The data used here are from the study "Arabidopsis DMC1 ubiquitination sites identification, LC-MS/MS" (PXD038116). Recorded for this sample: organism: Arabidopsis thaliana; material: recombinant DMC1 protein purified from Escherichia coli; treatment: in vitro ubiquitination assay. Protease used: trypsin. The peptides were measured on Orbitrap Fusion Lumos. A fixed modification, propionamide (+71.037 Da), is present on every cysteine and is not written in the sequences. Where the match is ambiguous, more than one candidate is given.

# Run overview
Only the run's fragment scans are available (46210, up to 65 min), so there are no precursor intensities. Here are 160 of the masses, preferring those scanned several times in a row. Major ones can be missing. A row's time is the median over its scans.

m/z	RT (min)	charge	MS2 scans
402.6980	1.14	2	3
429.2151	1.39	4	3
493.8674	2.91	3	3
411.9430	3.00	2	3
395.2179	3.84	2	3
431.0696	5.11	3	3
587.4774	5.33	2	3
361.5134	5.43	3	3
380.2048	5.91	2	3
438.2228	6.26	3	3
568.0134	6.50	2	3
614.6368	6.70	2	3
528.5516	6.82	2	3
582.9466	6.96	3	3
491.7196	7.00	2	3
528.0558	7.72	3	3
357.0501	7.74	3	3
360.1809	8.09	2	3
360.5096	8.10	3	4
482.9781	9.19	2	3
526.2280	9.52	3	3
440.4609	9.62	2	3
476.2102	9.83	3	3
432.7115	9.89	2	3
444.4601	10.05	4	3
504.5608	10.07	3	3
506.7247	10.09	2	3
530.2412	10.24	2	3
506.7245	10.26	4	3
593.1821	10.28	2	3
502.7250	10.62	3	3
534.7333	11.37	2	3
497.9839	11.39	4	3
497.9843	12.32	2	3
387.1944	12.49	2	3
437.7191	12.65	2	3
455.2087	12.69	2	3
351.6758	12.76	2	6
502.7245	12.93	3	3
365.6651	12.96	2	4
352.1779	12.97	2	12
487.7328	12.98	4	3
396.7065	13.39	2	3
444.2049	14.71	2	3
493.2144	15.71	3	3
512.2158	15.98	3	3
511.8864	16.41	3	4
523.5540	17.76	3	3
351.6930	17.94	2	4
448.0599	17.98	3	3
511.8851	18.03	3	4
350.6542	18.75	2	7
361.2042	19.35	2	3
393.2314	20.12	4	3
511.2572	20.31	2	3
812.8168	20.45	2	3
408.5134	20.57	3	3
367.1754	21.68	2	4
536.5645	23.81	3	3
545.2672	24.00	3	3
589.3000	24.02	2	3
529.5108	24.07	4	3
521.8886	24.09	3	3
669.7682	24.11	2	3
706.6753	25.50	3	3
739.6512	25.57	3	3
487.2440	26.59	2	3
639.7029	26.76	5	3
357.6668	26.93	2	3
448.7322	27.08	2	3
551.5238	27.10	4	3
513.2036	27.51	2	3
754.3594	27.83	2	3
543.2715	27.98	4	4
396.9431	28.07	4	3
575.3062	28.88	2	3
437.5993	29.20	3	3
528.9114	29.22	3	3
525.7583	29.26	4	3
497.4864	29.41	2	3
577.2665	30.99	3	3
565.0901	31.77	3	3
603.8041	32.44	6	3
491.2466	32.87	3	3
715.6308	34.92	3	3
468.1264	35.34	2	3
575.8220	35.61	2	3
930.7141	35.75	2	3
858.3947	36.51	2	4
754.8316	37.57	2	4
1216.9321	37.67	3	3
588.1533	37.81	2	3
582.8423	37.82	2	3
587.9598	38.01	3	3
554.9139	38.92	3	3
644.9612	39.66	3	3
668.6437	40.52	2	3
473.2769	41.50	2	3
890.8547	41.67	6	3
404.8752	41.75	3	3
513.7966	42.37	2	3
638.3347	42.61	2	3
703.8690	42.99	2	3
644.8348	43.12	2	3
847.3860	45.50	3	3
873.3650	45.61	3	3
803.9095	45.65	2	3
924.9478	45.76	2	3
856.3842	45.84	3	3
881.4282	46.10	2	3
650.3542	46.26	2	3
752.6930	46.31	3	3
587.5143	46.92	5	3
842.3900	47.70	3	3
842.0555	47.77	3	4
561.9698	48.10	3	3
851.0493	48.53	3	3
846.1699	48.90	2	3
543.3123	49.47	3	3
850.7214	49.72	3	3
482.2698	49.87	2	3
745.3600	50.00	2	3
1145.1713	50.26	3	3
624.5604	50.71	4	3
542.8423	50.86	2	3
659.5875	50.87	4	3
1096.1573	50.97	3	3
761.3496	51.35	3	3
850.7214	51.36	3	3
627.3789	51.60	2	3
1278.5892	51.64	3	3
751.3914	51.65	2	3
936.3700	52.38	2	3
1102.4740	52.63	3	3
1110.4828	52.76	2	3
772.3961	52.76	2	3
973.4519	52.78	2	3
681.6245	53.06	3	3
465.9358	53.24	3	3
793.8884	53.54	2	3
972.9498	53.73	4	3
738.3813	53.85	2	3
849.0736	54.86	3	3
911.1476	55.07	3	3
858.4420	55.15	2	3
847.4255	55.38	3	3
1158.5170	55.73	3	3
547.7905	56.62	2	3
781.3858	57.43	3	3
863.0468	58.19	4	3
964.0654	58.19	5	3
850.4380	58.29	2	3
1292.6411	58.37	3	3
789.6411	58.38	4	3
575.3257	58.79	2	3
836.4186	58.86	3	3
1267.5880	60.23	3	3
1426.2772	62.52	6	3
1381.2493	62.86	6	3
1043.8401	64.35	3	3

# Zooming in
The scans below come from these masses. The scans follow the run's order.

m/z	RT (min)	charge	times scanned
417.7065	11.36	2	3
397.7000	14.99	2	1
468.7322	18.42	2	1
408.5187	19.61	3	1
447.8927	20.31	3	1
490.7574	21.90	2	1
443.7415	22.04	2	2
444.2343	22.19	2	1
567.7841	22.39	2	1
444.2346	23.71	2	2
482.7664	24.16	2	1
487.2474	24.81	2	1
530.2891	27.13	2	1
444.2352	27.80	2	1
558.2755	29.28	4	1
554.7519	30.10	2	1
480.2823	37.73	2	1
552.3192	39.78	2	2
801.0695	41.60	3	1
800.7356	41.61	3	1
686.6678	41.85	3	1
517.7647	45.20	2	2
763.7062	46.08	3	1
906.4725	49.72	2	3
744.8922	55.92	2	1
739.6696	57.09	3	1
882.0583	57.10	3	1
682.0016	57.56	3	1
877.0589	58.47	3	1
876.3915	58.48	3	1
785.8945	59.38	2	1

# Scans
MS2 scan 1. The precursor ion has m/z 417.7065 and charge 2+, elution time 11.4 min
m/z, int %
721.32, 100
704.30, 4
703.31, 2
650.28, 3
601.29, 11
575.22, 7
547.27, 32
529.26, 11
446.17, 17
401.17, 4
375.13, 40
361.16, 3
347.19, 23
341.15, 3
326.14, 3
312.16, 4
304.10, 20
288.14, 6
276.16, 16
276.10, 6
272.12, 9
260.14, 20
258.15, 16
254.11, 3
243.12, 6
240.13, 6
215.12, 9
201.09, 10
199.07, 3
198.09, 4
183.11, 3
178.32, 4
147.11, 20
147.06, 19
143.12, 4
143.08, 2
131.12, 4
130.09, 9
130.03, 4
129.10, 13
Matched peaks: [(147.11, "y1+"), (276.16, "y2+"), (347.19, "y3+"), (547.27, "y5+"), (721.32, "y6+"), (361.16, "y6++"), (288.14, "b2+"), (129.10, "y1-H2O+"), (130.09, "y1-NH3+"), (258.15, "y2-H2O+"), (529.26, "y5-H2O+"), (703.31, "y6-H2O+"), (704.30, "y6-NH3+"), (260.14, "a2+"), (143.08, "AA internal"), (201.09, "EA internal"), (254.11, "EAA-H2O internal"), (272.12, "EAA internal"), (276.10, "CE-CO internal"), (304.10, "CE internal"), (375.13, "CEA internal"), (401.17, "EAAE internal"), (446.17, "CEAA internal")]
Ranking:
1. ICEAAEK | 0.98

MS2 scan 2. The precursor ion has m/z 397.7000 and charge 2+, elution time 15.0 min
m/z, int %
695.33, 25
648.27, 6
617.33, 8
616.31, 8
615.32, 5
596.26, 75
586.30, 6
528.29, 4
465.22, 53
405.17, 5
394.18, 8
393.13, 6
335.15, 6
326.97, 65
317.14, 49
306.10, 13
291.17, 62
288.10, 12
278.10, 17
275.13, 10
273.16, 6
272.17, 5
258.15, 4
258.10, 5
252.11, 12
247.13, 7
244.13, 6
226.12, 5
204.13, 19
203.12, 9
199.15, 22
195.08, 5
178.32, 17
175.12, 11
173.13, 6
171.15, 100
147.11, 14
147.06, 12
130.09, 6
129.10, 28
Matched peaks: [(147.11, "y1+"), (204.13, "y2+"), (291.17, "y3+"), (465.22, "y4+"), (596.26, "y5+"), (695.33, "y6+"), (199.15, "b2+"), (129.10, "y1-H2O+"), (130.09, "y1-NH3+"), (273.16, "y3-H2O+"), (171.15, "a2+"), (278.10, "MC-CO internal"), (306.10, "MC internal"), (393.13, "MCS internal"), (405.17, "VMC internal")]
Ranking:
1. VVMCSGK | 0.99

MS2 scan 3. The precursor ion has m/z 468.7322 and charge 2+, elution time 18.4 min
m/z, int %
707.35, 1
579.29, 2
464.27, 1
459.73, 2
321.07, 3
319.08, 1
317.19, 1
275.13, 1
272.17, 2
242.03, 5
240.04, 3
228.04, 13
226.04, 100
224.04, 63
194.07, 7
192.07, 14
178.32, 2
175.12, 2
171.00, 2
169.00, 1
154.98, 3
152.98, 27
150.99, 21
Matched peaks: [(175.12, "y1+"), (317.19, "y3+"), (464.27, "y4+"), (579.29, "y5+"), (707.35, "y6+"), (459.73, "parent-H2O++")]
Ranking:
1. QTQDFAAR | 0.90

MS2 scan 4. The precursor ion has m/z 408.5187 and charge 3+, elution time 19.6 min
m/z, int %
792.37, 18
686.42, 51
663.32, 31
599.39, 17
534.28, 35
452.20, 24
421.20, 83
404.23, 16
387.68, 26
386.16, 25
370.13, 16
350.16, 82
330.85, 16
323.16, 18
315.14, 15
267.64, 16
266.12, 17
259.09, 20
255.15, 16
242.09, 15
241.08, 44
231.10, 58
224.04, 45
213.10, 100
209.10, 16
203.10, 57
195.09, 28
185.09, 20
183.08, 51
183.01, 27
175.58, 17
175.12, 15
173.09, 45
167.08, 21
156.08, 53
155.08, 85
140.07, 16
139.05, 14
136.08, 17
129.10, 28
Matched peaks: [(792.37, "y6+"), (387.68, "b6++"), (452.20, "b7++"), (129.10, "y1-H2O+")]
Ranking:
1. KCEDINECK | 0.90

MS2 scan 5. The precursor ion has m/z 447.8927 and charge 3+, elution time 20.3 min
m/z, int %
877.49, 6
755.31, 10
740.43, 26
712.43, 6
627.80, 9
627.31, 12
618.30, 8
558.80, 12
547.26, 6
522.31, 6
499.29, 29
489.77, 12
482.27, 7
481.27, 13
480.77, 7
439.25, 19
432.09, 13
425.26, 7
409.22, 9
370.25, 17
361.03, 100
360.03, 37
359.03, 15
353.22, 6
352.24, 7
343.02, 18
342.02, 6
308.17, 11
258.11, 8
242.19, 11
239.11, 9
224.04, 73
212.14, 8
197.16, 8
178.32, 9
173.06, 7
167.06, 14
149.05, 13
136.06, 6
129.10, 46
Matched peaks: [(242.19, "b2+"), (370.25, "b3+"), (499.29, "b4+"), (740.43, "b7+"), (877.49, "b8+"), (439.25, "b8++"), (489.77, "b9++"), (173.06, "y2-NH3+"), (755.31, "y7-NH3+"), (352.24, "b3-H2O+"), (353.22, "b3-NH3+"), (482.27, "b4-NH3+"), (480.77, "b9-H2O++"), (712.43, "a7+"), (258.11, "EAG internal"), (308.17, "GIH internal"), (409.22, "GIHT internal")]
Ranking:
1. KLQEAGIHTCNG | 0.99

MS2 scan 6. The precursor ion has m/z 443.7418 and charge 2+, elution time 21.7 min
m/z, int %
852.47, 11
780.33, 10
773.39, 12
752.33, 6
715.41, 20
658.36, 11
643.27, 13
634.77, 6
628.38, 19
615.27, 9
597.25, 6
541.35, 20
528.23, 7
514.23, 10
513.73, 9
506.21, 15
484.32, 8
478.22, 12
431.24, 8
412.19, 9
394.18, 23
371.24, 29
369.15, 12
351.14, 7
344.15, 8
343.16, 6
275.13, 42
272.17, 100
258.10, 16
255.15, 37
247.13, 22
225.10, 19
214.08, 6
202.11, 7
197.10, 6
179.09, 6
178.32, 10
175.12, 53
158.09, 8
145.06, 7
Matched peaks: [(175.12, "y1+"), (431.24, "y4+"), (658.36, "y6+"), (773.39, "y7+"), (343.16, "b3+"), (158.09, "y1-NH3+")]
Ranking:
1. LDNLNAAR | 0.99

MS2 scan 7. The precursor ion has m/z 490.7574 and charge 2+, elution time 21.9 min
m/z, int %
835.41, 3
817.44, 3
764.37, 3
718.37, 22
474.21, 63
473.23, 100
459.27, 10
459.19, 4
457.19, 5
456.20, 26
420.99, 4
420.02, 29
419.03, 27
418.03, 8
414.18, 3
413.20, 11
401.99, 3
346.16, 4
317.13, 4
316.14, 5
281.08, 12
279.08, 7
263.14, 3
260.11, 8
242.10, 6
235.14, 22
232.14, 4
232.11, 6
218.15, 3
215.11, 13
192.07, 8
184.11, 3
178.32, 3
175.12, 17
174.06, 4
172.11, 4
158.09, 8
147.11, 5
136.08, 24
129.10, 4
Matched peaks: [(147.11, "y1+"), (718.37, "y6+"), (817.44, "y7+"), (263.14, "b2+"), (129.10, "y1-H2O+"), (235.14, "a2+"), (136.08, "imm. Y")]
Ranking:
1. YVSENQLK | 0.50
2. anything else | 0.50

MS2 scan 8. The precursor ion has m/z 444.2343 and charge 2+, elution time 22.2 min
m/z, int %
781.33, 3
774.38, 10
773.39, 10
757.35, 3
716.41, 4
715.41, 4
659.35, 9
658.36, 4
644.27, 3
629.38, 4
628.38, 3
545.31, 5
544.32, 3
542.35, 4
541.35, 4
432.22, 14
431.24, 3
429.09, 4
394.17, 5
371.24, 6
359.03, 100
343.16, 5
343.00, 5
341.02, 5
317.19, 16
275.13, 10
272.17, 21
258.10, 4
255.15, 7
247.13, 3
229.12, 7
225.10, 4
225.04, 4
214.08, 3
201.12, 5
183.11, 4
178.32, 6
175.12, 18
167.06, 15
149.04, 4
Against scan 6, this peptide measures about 0.99 Da heavier. The peaks in common include that scan's b3+ and y1+. Moved by the same mass: that scan's y4+ to 432.22, y6+ to 659.35, y7+ to 774.38.
Matched peaks: [(175.12, "y1+"), (317.19, "y3+"), (432.22, "y4+"), (545.31, "y5+"), (659.35, "y6+"), (774.38, "y7+"), (229.12, "b2+"), (343.16, "b3+"), (757.35, "y7-NH3+"), (201.12, "a2+")]
Ranking:
1. LDNLN[+0.9840]AAR | 0.99

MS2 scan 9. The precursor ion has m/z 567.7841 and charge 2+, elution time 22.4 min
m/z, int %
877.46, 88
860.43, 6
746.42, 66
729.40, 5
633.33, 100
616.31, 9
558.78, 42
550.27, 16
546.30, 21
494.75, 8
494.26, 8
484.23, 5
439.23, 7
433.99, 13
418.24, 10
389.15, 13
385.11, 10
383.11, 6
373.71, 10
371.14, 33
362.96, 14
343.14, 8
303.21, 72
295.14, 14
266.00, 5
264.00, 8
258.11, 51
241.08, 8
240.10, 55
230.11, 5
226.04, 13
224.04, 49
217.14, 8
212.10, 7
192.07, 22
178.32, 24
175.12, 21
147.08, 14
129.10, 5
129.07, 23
Matched peaks: [(175.12, "y1+"), (303.21, "y2+"), (418.24, "y3+"), (546.30, "y4+"), (633.33, "y5+"), (746.42, "y6+"), (373.71, "y6++"), (877.46, "y7+"), (439.23, "y7++"), (258.11, "b2+"), (389.15, "b3+"), (616.31, "y5-NH3+"), (860.43, "y7-NH3+"), (494.26, "y8-H2O++"), (494.75, "y8-NH3++"), (240.10, "b2-H2O+"), (241.08, "b2-NH3+"), (371.14, "b3-H2O+"), (484.23, "b4-H2O+"), (230.11, "a2+"), (558.78, "parent-H2O++")]
Ranking:
1. EQMLSQDKR | 0.99

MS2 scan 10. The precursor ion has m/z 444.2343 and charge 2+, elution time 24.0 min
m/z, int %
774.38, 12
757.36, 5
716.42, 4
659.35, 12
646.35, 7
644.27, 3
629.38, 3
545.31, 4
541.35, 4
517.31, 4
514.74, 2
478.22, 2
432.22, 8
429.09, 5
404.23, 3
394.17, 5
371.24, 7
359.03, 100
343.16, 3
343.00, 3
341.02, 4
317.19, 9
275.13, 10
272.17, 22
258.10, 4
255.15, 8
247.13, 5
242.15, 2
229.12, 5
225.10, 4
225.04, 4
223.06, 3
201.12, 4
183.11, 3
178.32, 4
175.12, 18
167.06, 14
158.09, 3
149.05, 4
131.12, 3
Same precursor as scan 8, but 2 min later. The peaks in common include scan 8's b2+, b3+, y1+, y3+, y4+, y5+, y6+ and y7+.
Matched peaks: [(175.12, "y1+"), (317.19, "y3+"), (432.22, "y4+"), (545.31, "y5+"), (659.35, "y6+"), (774.38, "y7+"), (229.12, "b2+"), (343.16, "b3+"), (158.09, "y1-NH3+"), (201.12, "a2+")]
Ranking:
1. LDNLN[+0.9840]AAR | 0.99

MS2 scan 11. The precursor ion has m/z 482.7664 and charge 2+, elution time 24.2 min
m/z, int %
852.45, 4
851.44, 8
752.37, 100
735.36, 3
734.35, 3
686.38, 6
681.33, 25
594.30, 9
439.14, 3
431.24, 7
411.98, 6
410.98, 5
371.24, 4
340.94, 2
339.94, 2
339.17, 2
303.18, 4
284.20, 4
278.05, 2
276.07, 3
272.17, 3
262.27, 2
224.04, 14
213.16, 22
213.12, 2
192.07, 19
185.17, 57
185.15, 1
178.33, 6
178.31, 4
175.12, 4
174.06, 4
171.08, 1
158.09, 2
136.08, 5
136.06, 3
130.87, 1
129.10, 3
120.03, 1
Matched peaks: [(175.12, "y1+"), (303.18, "y3+"), (431.24, "y4+"), (594.30, "y5+"), (681.33, "y6+"), (752.37, "y7+"), (851.44, "y8+"), (213.16, "b2+"), (284.20, "b3+"), (158.09, "y1-NH3+"), (734.35, "y7-H2O+"), (185.17, "a2+"), (136.08, "imm. Y")]
Ranking:
1. LVASYQAGR | 0.99

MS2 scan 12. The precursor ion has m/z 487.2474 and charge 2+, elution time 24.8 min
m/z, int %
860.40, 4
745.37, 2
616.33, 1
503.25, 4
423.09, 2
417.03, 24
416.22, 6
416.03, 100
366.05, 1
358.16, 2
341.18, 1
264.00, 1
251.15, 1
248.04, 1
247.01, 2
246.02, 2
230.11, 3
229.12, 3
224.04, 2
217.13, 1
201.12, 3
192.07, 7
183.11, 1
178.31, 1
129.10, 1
Matched peaks: [(416.22, "y4+"), (503.25, "y5+"), (616.33, "y6+"), (745.37, "y7+"), (860.40, "y8+"), (229.12, "b2+"), (358.16, "b3+"), (129.10, "y1-H2O+"), (201.12, "a2+")]
Ranking:
1. LDEISPGDK | 0.90

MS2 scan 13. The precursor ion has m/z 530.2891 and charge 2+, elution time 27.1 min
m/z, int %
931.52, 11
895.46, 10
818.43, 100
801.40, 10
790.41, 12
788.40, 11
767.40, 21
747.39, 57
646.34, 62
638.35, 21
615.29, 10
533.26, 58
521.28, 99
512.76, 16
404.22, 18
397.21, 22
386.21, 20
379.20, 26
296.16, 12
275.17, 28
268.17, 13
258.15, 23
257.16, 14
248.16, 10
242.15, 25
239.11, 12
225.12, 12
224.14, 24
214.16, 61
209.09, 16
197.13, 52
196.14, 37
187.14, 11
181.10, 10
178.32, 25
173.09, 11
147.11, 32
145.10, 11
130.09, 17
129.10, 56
Matched peaks: [(147.11, "y1+"), (275.17, "y2+"), (404.22, "y3+"), (533.26, "y4+"), (646.34, "y5+"), (747.39, "y6+"), (818.43, "y7+"), (931.52, "y8+"), (242.15, "b2+"), (129.10, "y1-H2O+"), (130.09, "y1-NH3+"), (257.16, "y2-H2O+"), (258.15, "y2-NH3+"), (386.21, "y3-H2O+"), (801.40, "y7-NH3+"), (224.14, "b2-H2O+"), (225.12, "b2-NH3+"), (296.16, "b3-NH3+"), (397.21, "b4-NH3+"), (638.35, "b6-H2O+"), (767.40, "b7-H2O+"), (895.46, "b8-H2O+"), (214.16, "a2+"), (521.28, "parent-H2O++"), (145.10, "AT-CO internal"), (173.09, "AT internal")]
Ranking:
1. QLATLEEQK | 0.99

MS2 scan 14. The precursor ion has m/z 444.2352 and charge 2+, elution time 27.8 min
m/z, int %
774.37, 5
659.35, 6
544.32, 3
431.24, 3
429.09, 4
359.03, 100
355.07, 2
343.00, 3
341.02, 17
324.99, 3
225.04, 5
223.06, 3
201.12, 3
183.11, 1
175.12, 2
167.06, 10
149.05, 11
Same precursor as scan 8, but 6 min later. A modification may sit on another residue here, which would move the fragments between the two sites. Shared peaks include scan 8's y1+, y6+ and y7+.
Matched peaks: [(175.12, "y1+"), (431.24, "y4+"), (544.32, "y5+"), (659.35, "y6+"), (774.37, "y7+"), (201.12, "a2+")]
Ranking:
1. LDN[+0.9840]LNAAR | 0.90

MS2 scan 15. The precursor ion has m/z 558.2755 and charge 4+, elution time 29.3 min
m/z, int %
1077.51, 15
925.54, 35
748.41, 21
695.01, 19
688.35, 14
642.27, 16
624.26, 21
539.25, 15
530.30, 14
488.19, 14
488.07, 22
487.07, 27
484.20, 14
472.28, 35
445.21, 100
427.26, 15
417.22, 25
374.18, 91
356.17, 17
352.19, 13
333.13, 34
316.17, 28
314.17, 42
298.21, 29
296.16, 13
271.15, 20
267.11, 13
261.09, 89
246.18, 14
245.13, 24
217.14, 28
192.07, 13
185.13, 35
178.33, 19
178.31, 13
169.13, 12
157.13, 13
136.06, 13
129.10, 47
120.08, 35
Matched peaks: [(1077.51, "y9+"), (539.25, "y9++"), (688.35, "y12++"), (695.01, "y18+++"), (245.13, "b2+"), (374.18, "b3+"), (356.17, "b3-H2O+"), (217.14, "a2+"), (120.08, "imm. F")]
Ranking:
1. FPEHCGIGIKPCSEEGTKR | 0.90

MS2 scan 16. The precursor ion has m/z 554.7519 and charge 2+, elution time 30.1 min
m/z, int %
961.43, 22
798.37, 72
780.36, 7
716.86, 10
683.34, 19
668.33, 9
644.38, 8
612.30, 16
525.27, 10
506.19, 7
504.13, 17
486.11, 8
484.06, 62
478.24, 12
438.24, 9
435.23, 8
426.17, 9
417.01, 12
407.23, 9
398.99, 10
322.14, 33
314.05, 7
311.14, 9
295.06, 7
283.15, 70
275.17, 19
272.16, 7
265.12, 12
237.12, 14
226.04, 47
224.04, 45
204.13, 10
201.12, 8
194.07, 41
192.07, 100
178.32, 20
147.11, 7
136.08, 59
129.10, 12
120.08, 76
Matched peaks: [(147.11, "y1+"), (204.13, "y2+"), (275.17, "y3+"), (438.24, "y4+"), (525.27, "y5+"), (612.30, "y6+"), (683.34, "y7+"), (798.37, "y8+"), (961.43, "y9+"), (311.14, "b2+"), (426.17, "b3+"), (129.10, "y1-H2O+"), (780.36, "y8-H2O+"), (283.15, "a2+"), (322.14, "SYA internal"), (120.08, "imm. F"), (136.08, "imm. Y")]
Ranking:
1. FYDASSYAGK | 0.99

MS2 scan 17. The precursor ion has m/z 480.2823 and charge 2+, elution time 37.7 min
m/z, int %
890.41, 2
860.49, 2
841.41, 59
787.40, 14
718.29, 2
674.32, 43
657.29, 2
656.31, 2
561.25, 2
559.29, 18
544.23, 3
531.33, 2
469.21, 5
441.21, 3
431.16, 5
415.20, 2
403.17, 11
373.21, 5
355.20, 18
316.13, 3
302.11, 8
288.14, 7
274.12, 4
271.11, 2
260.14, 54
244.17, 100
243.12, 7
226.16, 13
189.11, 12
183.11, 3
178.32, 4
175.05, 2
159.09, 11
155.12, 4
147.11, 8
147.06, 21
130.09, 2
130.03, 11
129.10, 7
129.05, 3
Matched peaks: [(531.33, "y5+"), (860.49, "y8+")]
Ranking:
1. VSEISIVGR | 0.30
2. SLGGLMRPK isolated at M+1 | 0.10
3. anything else | 0.60
Likely co-fragmented peptide: CLDWEPK (2+), giving y1+ 147.11, y2+ 244.17, b2+ 288.14, y3+ 373.21, b3+ 403.17, y4+ 559.29, y5+ 674.32, b5+ 718.29, y6+ 787.40

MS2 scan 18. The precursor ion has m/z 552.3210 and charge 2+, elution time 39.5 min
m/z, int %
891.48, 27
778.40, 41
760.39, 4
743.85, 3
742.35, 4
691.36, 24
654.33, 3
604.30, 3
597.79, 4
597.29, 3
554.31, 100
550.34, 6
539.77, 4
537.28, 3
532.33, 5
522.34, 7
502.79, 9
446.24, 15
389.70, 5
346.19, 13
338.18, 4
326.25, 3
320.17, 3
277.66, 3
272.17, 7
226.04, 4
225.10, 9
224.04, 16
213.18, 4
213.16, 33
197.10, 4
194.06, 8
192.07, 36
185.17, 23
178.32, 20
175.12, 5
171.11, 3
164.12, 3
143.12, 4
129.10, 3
Matched peaks: [(175.12, "y1+"), (272.17, "y2+"), (554.31, "y5+"), (277.66, "y5++"), (691.36, "y6+"), (346.19, "y6++"), (778.40, "y7+"), (389.70, "y7++"), (891.48, "y8+"), (446.24, "y8++"), (502.79, "y9++"), (213.16, "b2+"), (326.25, "b3+"), (550.34, "b5+"), (537.28, "y5-NH3+"), (760.39, "y7-H2O+"), (532.33, "b5-H2O+"), (185.17, "a2+"), (522.34, "a5+"), (197.10, "SH-CO internal"), (225.10, "SH internal"), (320.17, "LSH-H2O internal"), (338.18, "LSH internal")]
Ranking:
1. VLLSHPANPR | 0.99

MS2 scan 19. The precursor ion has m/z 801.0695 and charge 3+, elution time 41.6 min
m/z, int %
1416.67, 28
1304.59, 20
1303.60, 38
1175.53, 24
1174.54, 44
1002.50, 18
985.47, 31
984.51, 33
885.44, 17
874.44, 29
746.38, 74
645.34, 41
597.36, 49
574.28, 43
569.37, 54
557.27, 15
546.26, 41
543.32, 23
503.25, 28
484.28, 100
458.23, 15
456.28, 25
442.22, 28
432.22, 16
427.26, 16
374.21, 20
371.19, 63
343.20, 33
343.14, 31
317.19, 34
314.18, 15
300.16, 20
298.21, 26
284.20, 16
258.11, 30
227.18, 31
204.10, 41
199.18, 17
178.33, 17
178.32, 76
Matched peaks: [(317.19, "y3+"), (432.22, "y4+"), (546.26, "y5+"), (645.34, "y6+"), (746.38, "y7+"), (874.44, "y8+"), (1002.50, "y9+"), (1174.54, "y11+"), (1303.60, "y12+"), (1416.67, "y13+"), (543.32, "b5+"), (885.44, "b8+"), (984.51, "b9+"), (985.47, "y9-NH3+"), (258.11, "DAA internal"), (284.20, "AVI internal"), (300.16, "IEG internal"), (343.14, "PCA internal")]
Ranking:
1. LKDSVPCAVIEGDQQTVNDAAR isolated at M+1 | 0.99

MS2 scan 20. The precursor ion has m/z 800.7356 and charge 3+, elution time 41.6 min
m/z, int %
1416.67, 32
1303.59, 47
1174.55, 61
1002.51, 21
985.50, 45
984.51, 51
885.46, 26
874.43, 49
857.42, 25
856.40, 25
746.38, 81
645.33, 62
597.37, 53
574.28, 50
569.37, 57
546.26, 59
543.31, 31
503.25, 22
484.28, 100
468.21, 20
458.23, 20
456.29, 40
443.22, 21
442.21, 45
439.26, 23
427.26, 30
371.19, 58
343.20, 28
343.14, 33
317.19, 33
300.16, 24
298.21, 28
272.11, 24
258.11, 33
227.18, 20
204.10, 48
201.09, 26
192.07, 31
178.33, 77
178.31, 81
Matched peaks: [(317.19, "y3+"), (546.26, "y5+"), (645.33, "y6+"), (746.38, "y7+"), (874.43, "y8+"), (1002.51, "y9+"), (1174.55, "y11+"), (1303.59, "y12+"), (1416.67, "y13+"), (543.31, "b5+"), (885.46, "b8+"), (443.22, "b8++"), (984.51, "b9+"), (857.42, "y8-NH3+"), (258.11, "DAA internal"), (300.16, "IEG internal"), (343.14, "PCA internal"), (442.21, "VPCA internal")]
Ranking:
1. LKDSVPCAVIEGDQQTVNDAAR | 0.99

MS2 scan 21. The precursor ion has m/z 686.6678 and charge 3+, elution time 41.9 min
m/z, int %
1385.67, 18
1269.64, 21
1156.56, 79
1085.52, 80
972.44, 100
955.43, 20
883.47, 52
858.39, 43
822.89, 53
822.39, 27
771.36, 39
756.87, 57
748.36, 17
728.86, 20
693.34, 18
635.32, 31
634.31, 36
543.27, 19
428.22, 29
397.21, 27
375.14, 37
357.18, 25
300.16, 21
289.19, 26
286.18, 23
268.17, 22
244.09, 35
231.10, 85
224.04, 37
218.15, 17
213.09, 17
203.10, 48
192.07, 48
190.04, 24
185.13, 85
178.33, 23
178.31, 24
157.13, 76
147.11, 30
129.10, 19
Matched peaks: [(147.11, "y1+"), (218.15, "y2+"), (289.19, "y3+"), (634.31, "y6+"), (771.36, "y7+"), (858.39, "y8+"), (972.44, "y9+"), (1085.52, "y10+"), (543.27, "y10++"), (1156.56, "y11+"), (1269.64, "y12+"), (635.32, "y12++"), (756.87, "y15++"), (822.39, "y16++"), (185.13, "b2+"), (286.18, "b3+"), (129.10, "y1-H2O+"), (748.36, "y15-NH3++"), (268.17, "b3-H2O+"), (397.21, "b4-H2O+"), (157.13, "a2+"), (203.10, "TE-CO internal"), (213.09, "TE-H2O internal"), (231.10, "TE internal"), (244.09, "GAD internal"), (300.16, "ADL internal"), (357.18, "GADL internal"), (375.14, "MGAD internal"), (822.89, "y16++ isotope")]
Ranking:
1. LATEMGADLAINSHTEDAAK | 0.99

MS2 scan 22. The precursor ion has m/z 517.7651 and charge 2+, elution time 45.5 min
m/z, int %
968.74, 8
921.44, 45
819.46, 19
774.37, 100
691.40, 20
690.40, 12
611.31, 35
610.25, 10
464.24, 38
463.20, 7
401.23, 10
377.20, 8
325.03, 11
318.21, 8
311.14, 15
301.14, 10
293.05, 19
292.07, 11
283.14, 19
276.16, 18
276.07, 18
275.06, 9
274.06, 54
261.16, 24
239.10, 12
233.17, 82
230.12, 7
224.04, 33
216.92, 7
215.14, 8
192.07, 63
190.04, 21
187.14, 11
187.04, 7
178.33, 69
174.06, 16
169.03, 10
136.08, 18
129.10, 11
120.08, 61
Matched peaks: [(276.16, "y2+"), (464.24, "y4+"), (611.31, "y5+"), (774.37, "y6+"), (921.44, "y7+"), (261.16, "b2+"), (129.10, "y1-H2O+"), (233.17, "a2+"), (283.14, "FY-CO internal"), (311.14, "FY internal"), (120.08, "imm. F"), (136.08, "imm. Y")]
Ranking:
1. IFYFSTEK | 0.99

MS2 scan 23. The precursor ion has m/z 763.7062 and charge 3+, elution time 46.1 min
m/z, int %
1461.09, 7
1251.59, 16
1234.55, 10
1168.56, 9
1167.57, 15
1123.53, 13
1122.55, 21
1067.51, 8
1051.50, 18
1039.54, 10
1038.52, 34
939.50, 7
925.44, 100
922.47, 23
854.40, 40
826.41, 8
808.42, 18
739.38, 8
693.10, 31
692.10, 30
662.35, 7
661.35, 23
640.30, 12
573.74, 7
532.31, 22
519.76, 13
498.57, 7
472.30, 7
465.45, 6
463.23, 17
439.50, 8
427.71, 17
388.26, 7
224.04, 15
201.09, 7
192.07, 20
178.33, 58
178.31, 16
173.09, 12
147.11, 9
Matched peaks: [(147.11, "y1+"), (388.26, "y4+"), (532.31, "y6+"), (661.35, "y7+"), (808.42, "y8+"), (922.47, "y9+"), (1051.50, "y10+"), (1122.55, "y11+"), (1251.59, "y12+"), (640.30, "b6+"), (739.38, "b7+"), (854.40, "b8+"), (427.71, "b8++"), (925.44, "b9+"), (463.23, "b9++"), (1038.52, "b10+"), (519.76, "b10++"), (1167.57, "b11+"), (1234.55, "y12-NH3+"), (826.41, "a8+"), (173.09, "EA-CO internal"), (201.09, "EA internal")]
Ranking:
1. RPPSSDVDAIEAENFESGGALK | 0.99

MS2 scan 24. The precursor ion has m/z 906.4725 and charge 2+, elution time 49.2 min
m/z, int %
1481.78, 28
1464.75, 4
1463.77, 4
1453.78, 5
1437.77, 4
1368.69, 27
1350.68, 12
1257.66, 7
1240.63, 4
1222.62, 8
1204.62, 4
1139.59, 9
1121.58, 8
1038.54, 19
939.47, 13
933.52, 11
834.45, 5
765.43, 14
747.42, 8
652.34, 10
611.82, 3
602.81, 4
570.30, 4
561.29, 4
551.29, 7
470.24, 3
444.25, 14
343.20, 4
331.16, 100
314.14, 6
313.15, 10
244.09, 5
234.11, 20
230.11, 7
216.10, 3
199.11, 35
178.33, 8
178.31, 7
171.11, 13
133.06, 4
Matched peaks: [(133.06, "y1+"), (234.11, "y2+"), (331.16, "y3+"), (444.25, "y4+"), (230.11, "b2+"), (343.20, "b3+"), (551.29, "b5+"), (652.34, "b6+"), (765.43, "b7+"), (939.47, "b8+"), (470.24, "b8++"), (1038.54, "b9+"), (1139.59, "b10+"), (570.30, "b10++"), (1240.63, "b11+"), (1368.69, "b12+"), (1481.78, "b13+"), (216.10, "y2-H2O+"), (313.15, "y3-H2O+"), (314.14, "y3-NH3+"), (747.42, "b7-H2O+"), (1121.58, "b10-H2O+"), (561.29, "b10-H2O++"), (1222.62, "b11-H2O+"), (611.82, "b11-H2O++"), (1350.68, "b12-H2O+"), (1463.77, "b13-H2O+"), (1464.75, "b13-NH3+"), (1453.78, "a13+"), (171.11, "PT-CO internal"), (199.11, "PT internal")]
Ranking:
1. TQLAHTLCVTTQLPTN | 0.99

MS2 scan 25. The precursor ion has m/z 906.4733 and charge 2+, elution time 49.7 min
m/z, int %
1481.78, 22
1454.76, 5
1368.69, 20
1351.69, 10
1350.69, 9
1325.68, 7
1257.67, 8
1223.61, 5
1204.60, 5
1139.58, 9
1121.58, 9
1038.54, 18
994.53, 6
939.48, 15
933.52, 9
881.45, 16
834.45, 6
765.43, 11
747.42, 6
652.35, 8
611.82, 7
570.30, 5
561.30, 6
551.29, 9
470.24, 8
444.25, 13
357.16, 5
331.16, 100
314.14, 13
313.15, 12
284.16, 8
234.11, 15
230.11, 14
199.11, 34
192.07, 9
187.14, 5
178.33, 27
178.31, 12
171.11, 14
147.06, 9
Same precursor as scan 24. Shared peaks include scan 24's b9+, b10+, b10++, b12+, b13+, y2+, y3+ and y4+.
Matched peaks: [(234.11, "y2+"), (331.16, "y3+"), (444.25, "y4+"), (230.11, "b2+"), (551.29, "b5+"), (652.35, "b6+"), (765.43, "b7+"), (939.48, "b8+"), (470.24, "b8++"), (1038.54, "b9+"), (1139.58, "b10+"), (570.30, "b10++"), (1368.69, "b12+"), (1481.78, "b13+"), (313.15, "y3-H2O+"), (314.14, "y3-NH3+"), (747.42, "b7-H2O+"), (1121.58, "b10-H2O+"), (561.30, "b10-H2O++"), (1223.61, "b11-NH3+"), (611.82, "b11-H2O++"), (1350.69, "b12-H2O+"), (1351.69, "b12-NH3+"), (171.11, "PT-CO internal"), (199.11, "PT internal")]
Ranking:
1. TQLAHTLCVTTQLPTN | 0.99

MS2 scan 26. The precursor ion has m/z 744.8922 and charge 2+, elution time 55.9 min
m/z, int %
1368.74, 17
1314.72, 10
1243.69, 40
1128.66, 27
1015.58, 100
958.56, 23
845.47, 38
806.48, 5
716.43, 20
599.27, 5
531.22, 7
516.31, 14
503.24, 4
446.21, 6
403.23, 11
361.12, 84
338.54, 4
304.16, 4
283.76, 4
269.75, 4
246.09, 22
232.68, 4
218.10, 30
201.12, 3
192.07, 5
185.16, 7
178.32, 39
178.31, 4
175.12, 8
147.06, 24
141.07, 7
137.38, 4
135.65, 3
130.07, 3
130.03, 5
Matched peaks: [(175.12, "y1+"), (304.16, "y2+"), (403.23, "y3+"), (516.31, "y4+"), (716.43, "y6+"), (845.47, "y7+"), (958.56, "y8+"), (1015.58, "y9+"), (1128.66, "y10+"), (1243.69, "y11+"), (1314.72, "y12+"), (246.09, "b2+"), (361.12, "b3+"), (531.22, "b5+"), (147.06, "a1+"), (218.10, "a2+"), (201.12, "TV internal")]
Ranking:
1. CADLGLETVIVER | 0.99

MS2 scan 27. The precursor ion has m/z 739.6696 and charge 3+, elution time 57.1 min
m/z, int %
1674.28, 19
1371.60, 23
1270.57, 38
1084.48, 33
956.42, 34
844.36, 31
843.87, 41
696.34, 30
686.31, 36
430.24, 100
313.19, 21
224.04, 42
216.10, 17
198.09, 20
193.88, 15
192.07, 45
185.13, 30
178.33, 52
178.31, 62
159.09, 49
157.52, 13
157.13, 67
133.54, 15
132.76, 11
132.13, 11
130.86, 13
Matched peaks: [(430.24, "y4+"), (696.34, "y6+"), (956.42, "y8+"), (1084.48, "y9+"), (1270.57, "y10+"), (1371.60, "y11+"), (686.31, "y11++"), (843.87, "y13++"), (185.13, "b2+"), (313.19, "b3+"), (157.13, "a2+"), (198.09, "QS-H2O internal"), (216.10, "QS internal"), (159.09, "imm. W")]
Ranking:
1. ALQSMWETWQEMHEPGTR | 0.99

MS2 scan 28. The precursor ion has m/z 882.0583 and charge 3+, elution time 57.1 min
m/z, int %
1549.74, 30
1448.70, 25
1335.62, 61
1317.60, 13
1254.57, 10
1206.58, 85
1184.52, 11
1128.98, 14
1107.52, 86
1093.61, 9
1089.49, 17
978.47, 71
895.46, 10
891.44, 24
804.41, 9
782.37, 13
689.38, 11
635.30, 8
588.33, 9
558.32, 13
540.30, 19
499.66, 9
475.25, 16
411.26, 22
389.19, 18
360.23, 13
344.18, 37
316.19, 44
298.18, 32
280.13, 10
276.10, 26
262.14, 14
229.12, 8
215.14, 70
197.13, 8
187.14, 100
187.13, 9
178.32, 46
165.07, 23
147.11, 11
Matched peaks: [(147.11, "y1+"), (262.14, "y2+"), (635.30, "y5+"), (782.37, "y6+"), (895.46, "y7+"), (1254.57, "y10+"), (1184.52, "y19++"), (276.10, "b2+"), (389.19, "b3+")]
Ranking:
1. M[+15.9949]QLVEREENDEDEDLFEMIDK isolated at M+1 | 0.90

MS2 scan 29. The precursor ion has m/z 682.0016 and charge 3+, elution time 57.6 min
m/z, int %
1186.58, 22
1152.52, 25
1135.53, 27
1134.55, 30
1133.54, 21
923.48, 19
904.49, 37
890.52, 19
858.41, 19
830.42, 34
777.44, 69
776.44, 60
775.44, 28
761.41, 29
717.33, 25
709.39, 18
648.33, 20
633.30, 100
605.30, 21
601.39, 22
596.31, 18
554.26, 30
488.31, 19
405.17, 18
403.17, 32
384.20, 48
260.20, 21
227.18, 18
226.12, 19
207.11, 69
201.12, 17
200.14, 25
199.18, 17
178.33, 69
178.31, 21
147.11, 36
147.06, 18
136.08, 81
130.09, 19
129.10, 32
Matched peaks: [(147.11, "y1+"), (554.26, "y4+"), (717.33, "y5+"), (830.42, "y6+"), (1186.58, "y9+"), (633.30, "b5+"), (858.41, "b7+"), (129.10, "y1-H2O+"), (130.09, "y1-NH3+"), (605.30, "a5+"), (136.08, "imm. Y")]
Ranking:
1. RYPSEPQENLLYFMEK | 0.90

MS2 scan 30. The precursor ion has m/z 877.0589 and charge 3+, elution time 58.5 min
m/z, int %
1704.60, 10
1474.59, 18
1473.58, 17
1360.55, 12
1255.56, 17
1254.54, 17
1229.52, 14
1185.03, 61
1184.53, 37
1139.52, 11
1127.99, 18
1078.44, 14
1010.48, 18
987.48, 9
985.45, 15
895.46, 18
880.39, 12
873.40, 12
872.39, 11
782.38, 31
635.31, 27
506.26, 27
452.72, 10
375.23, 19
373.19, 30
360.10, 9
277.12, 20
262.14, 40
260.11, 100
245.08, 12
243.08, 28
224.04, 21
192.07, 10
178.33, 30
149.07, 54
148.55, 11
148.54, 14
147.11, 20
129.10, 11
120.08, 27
Matched peaks: [(147.11, "y1+"), (262.14, "y2+"), (375.23, "y3+"), (506.26, "y4+"), (635.31, "y5+"), (782.38, "y6+"), (895.46, "y7+"), (1010.48, "y8+"), (1139.52, "y9+"), (1254.54, "y10+"), (1078.44, "y17++"), (1127.99, "y18++"), (1184.53, "y19++"), (260.11, "b2+"), (373.19, "b3+"), (129.10, "y1-H2O+"), (243.08, "b2-NH3+"), (245.08, "DE internal"), (277.12, "FE internal"), (120.08, "imm. F"), (1185.03, "y19++ isotope")]
Ranking:
1. MQLVEREENDEDEDLFEMIDK isolated at M+2 | 0.99

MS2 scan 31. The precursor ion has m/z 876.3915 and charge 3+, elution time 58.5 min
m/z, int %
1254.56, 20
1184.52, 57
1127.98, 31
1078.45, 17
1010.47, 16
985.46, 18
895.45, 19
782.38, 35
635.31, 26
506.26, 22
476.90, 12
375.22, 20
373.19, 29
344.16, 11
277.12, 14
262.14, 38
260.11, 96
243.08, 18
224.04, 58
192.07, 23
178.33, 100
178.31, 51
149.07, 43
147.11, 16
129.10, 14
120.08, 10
Matched peaks: [(147.11, "y1+"), (262.14, "y2+"), (375.22, "y3+"), (506.26, "y4+"), (635.31, "y5+"), (782.38, "y6+"), (895.45, "y7+"), (1254.56, "y10+"), (1078.45, "y17++"), (1127.98, "y18++"), (1184.52, "y19++"), (260.11, "b2+"), (373.19, "b3+"), (129.10, "y1-H2O+"), (243.08, "b2-NH3+"), (277.12, "FE internal"), (120.08, "imm. F")]
Ranking:
1. MQLVEREENDEDEDLFEMIDK | 0.99

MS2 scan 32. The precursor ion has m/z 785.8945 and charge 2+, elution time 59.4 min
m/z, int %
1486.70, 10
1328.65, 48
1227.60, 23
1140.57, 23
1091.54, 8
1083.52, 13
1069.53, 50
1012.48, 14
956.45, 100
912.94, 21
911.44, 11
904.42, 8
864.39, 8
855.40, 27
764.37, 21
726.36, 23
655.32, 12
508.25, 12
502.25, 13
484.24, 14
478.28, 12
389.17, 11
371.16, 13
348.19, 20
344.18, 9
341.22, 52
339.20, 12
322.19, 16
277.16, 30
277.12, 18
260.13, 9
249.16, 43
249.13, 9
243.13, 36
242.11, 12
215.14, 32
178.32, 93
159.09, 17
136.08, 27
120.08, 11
Matched peaks: [(322.19, "y2+"), (508.25, "y4+"), (655.32, "y5+"), (726.36, "y6+"), (855.40, "y7+"), (956.45, "y8+"), (1069.53, "y9+"), (1140.57, "y10+"), (1227.60, "y11+"), (1328.65, "y12+"), (243.13, "b2+"), (344.18, "b3+"), (502.25, "b5+"), (484.24, "b5-H2O+"), (215.14, "a2+"), (242.11, "TSA-H2O internal"), (260.13, "TSA internal"), (277.12, "EF internal"), (389.17, "ETSA internal"), (120.08, "imm. F")]
Ranking:
1. IETSAITEAFGEFR | 0.99

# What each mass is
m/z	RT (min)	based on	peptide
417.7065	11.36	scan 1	ICEAAEK
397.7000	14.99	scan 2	VVMCSGK
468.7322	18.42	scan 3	QTQDFAAR
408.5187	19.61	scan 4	KCEDINECK
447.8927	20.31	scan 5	KLQEAGIHTCNG
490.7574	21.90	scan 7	YVSENQLK (uncertain)
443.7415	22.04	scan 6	LDNLNAAR
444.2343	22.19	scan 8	LDNLN[+0.9840]AAR
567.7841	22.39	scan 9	EQMLSQDKR
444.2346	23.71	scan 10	LDNLN[+0.9840]AAR
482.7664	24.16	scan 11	LVASYQAGR
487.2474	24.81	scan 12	LDEISPGDK
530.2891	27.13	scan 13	QLATLEEQK
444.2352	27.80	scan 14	LDN[+0.9840]LNAAR
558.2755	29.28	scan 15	FPEHCGIGIKPCSEEGTKR
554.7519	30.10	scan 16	FYDASSYAGK
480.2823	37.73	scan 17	VSEISIVGR (only a guess)
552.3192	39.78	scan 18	VLLSHPANPR
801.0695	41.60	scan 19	LKDSVPCAVIEGDQQTVNDAAR isolated at M+1
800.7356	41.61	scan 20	LKDSVPCAVIEGDQQTVNDAAR
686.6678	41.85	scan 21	LATEMGADLAINSHTEDAAK
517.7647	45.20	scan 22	IFYFSTEK
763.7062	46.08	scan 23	RPPSSDVDAIEAENFESGGALK
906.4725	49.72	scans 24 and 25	TQLAHTLCVTTQLPTN
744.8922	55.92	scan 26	CADLGLETVIVER
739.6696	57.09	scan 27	ALQSMWETWQEMHEPGTR
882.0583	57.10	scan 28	M[+15.9949]QLVEREENDEDEDLFEMIDK isolated at M+1
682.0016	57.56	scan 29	RYPSEPQENLLYFMEK
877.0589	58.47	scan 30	MQLVEREENDEDEDLFEMIDK isolated at M+2
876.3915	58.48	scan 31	MQLVEREENDEDEDLFEMIDK
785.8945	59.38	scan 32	IETSAITEAFGEFR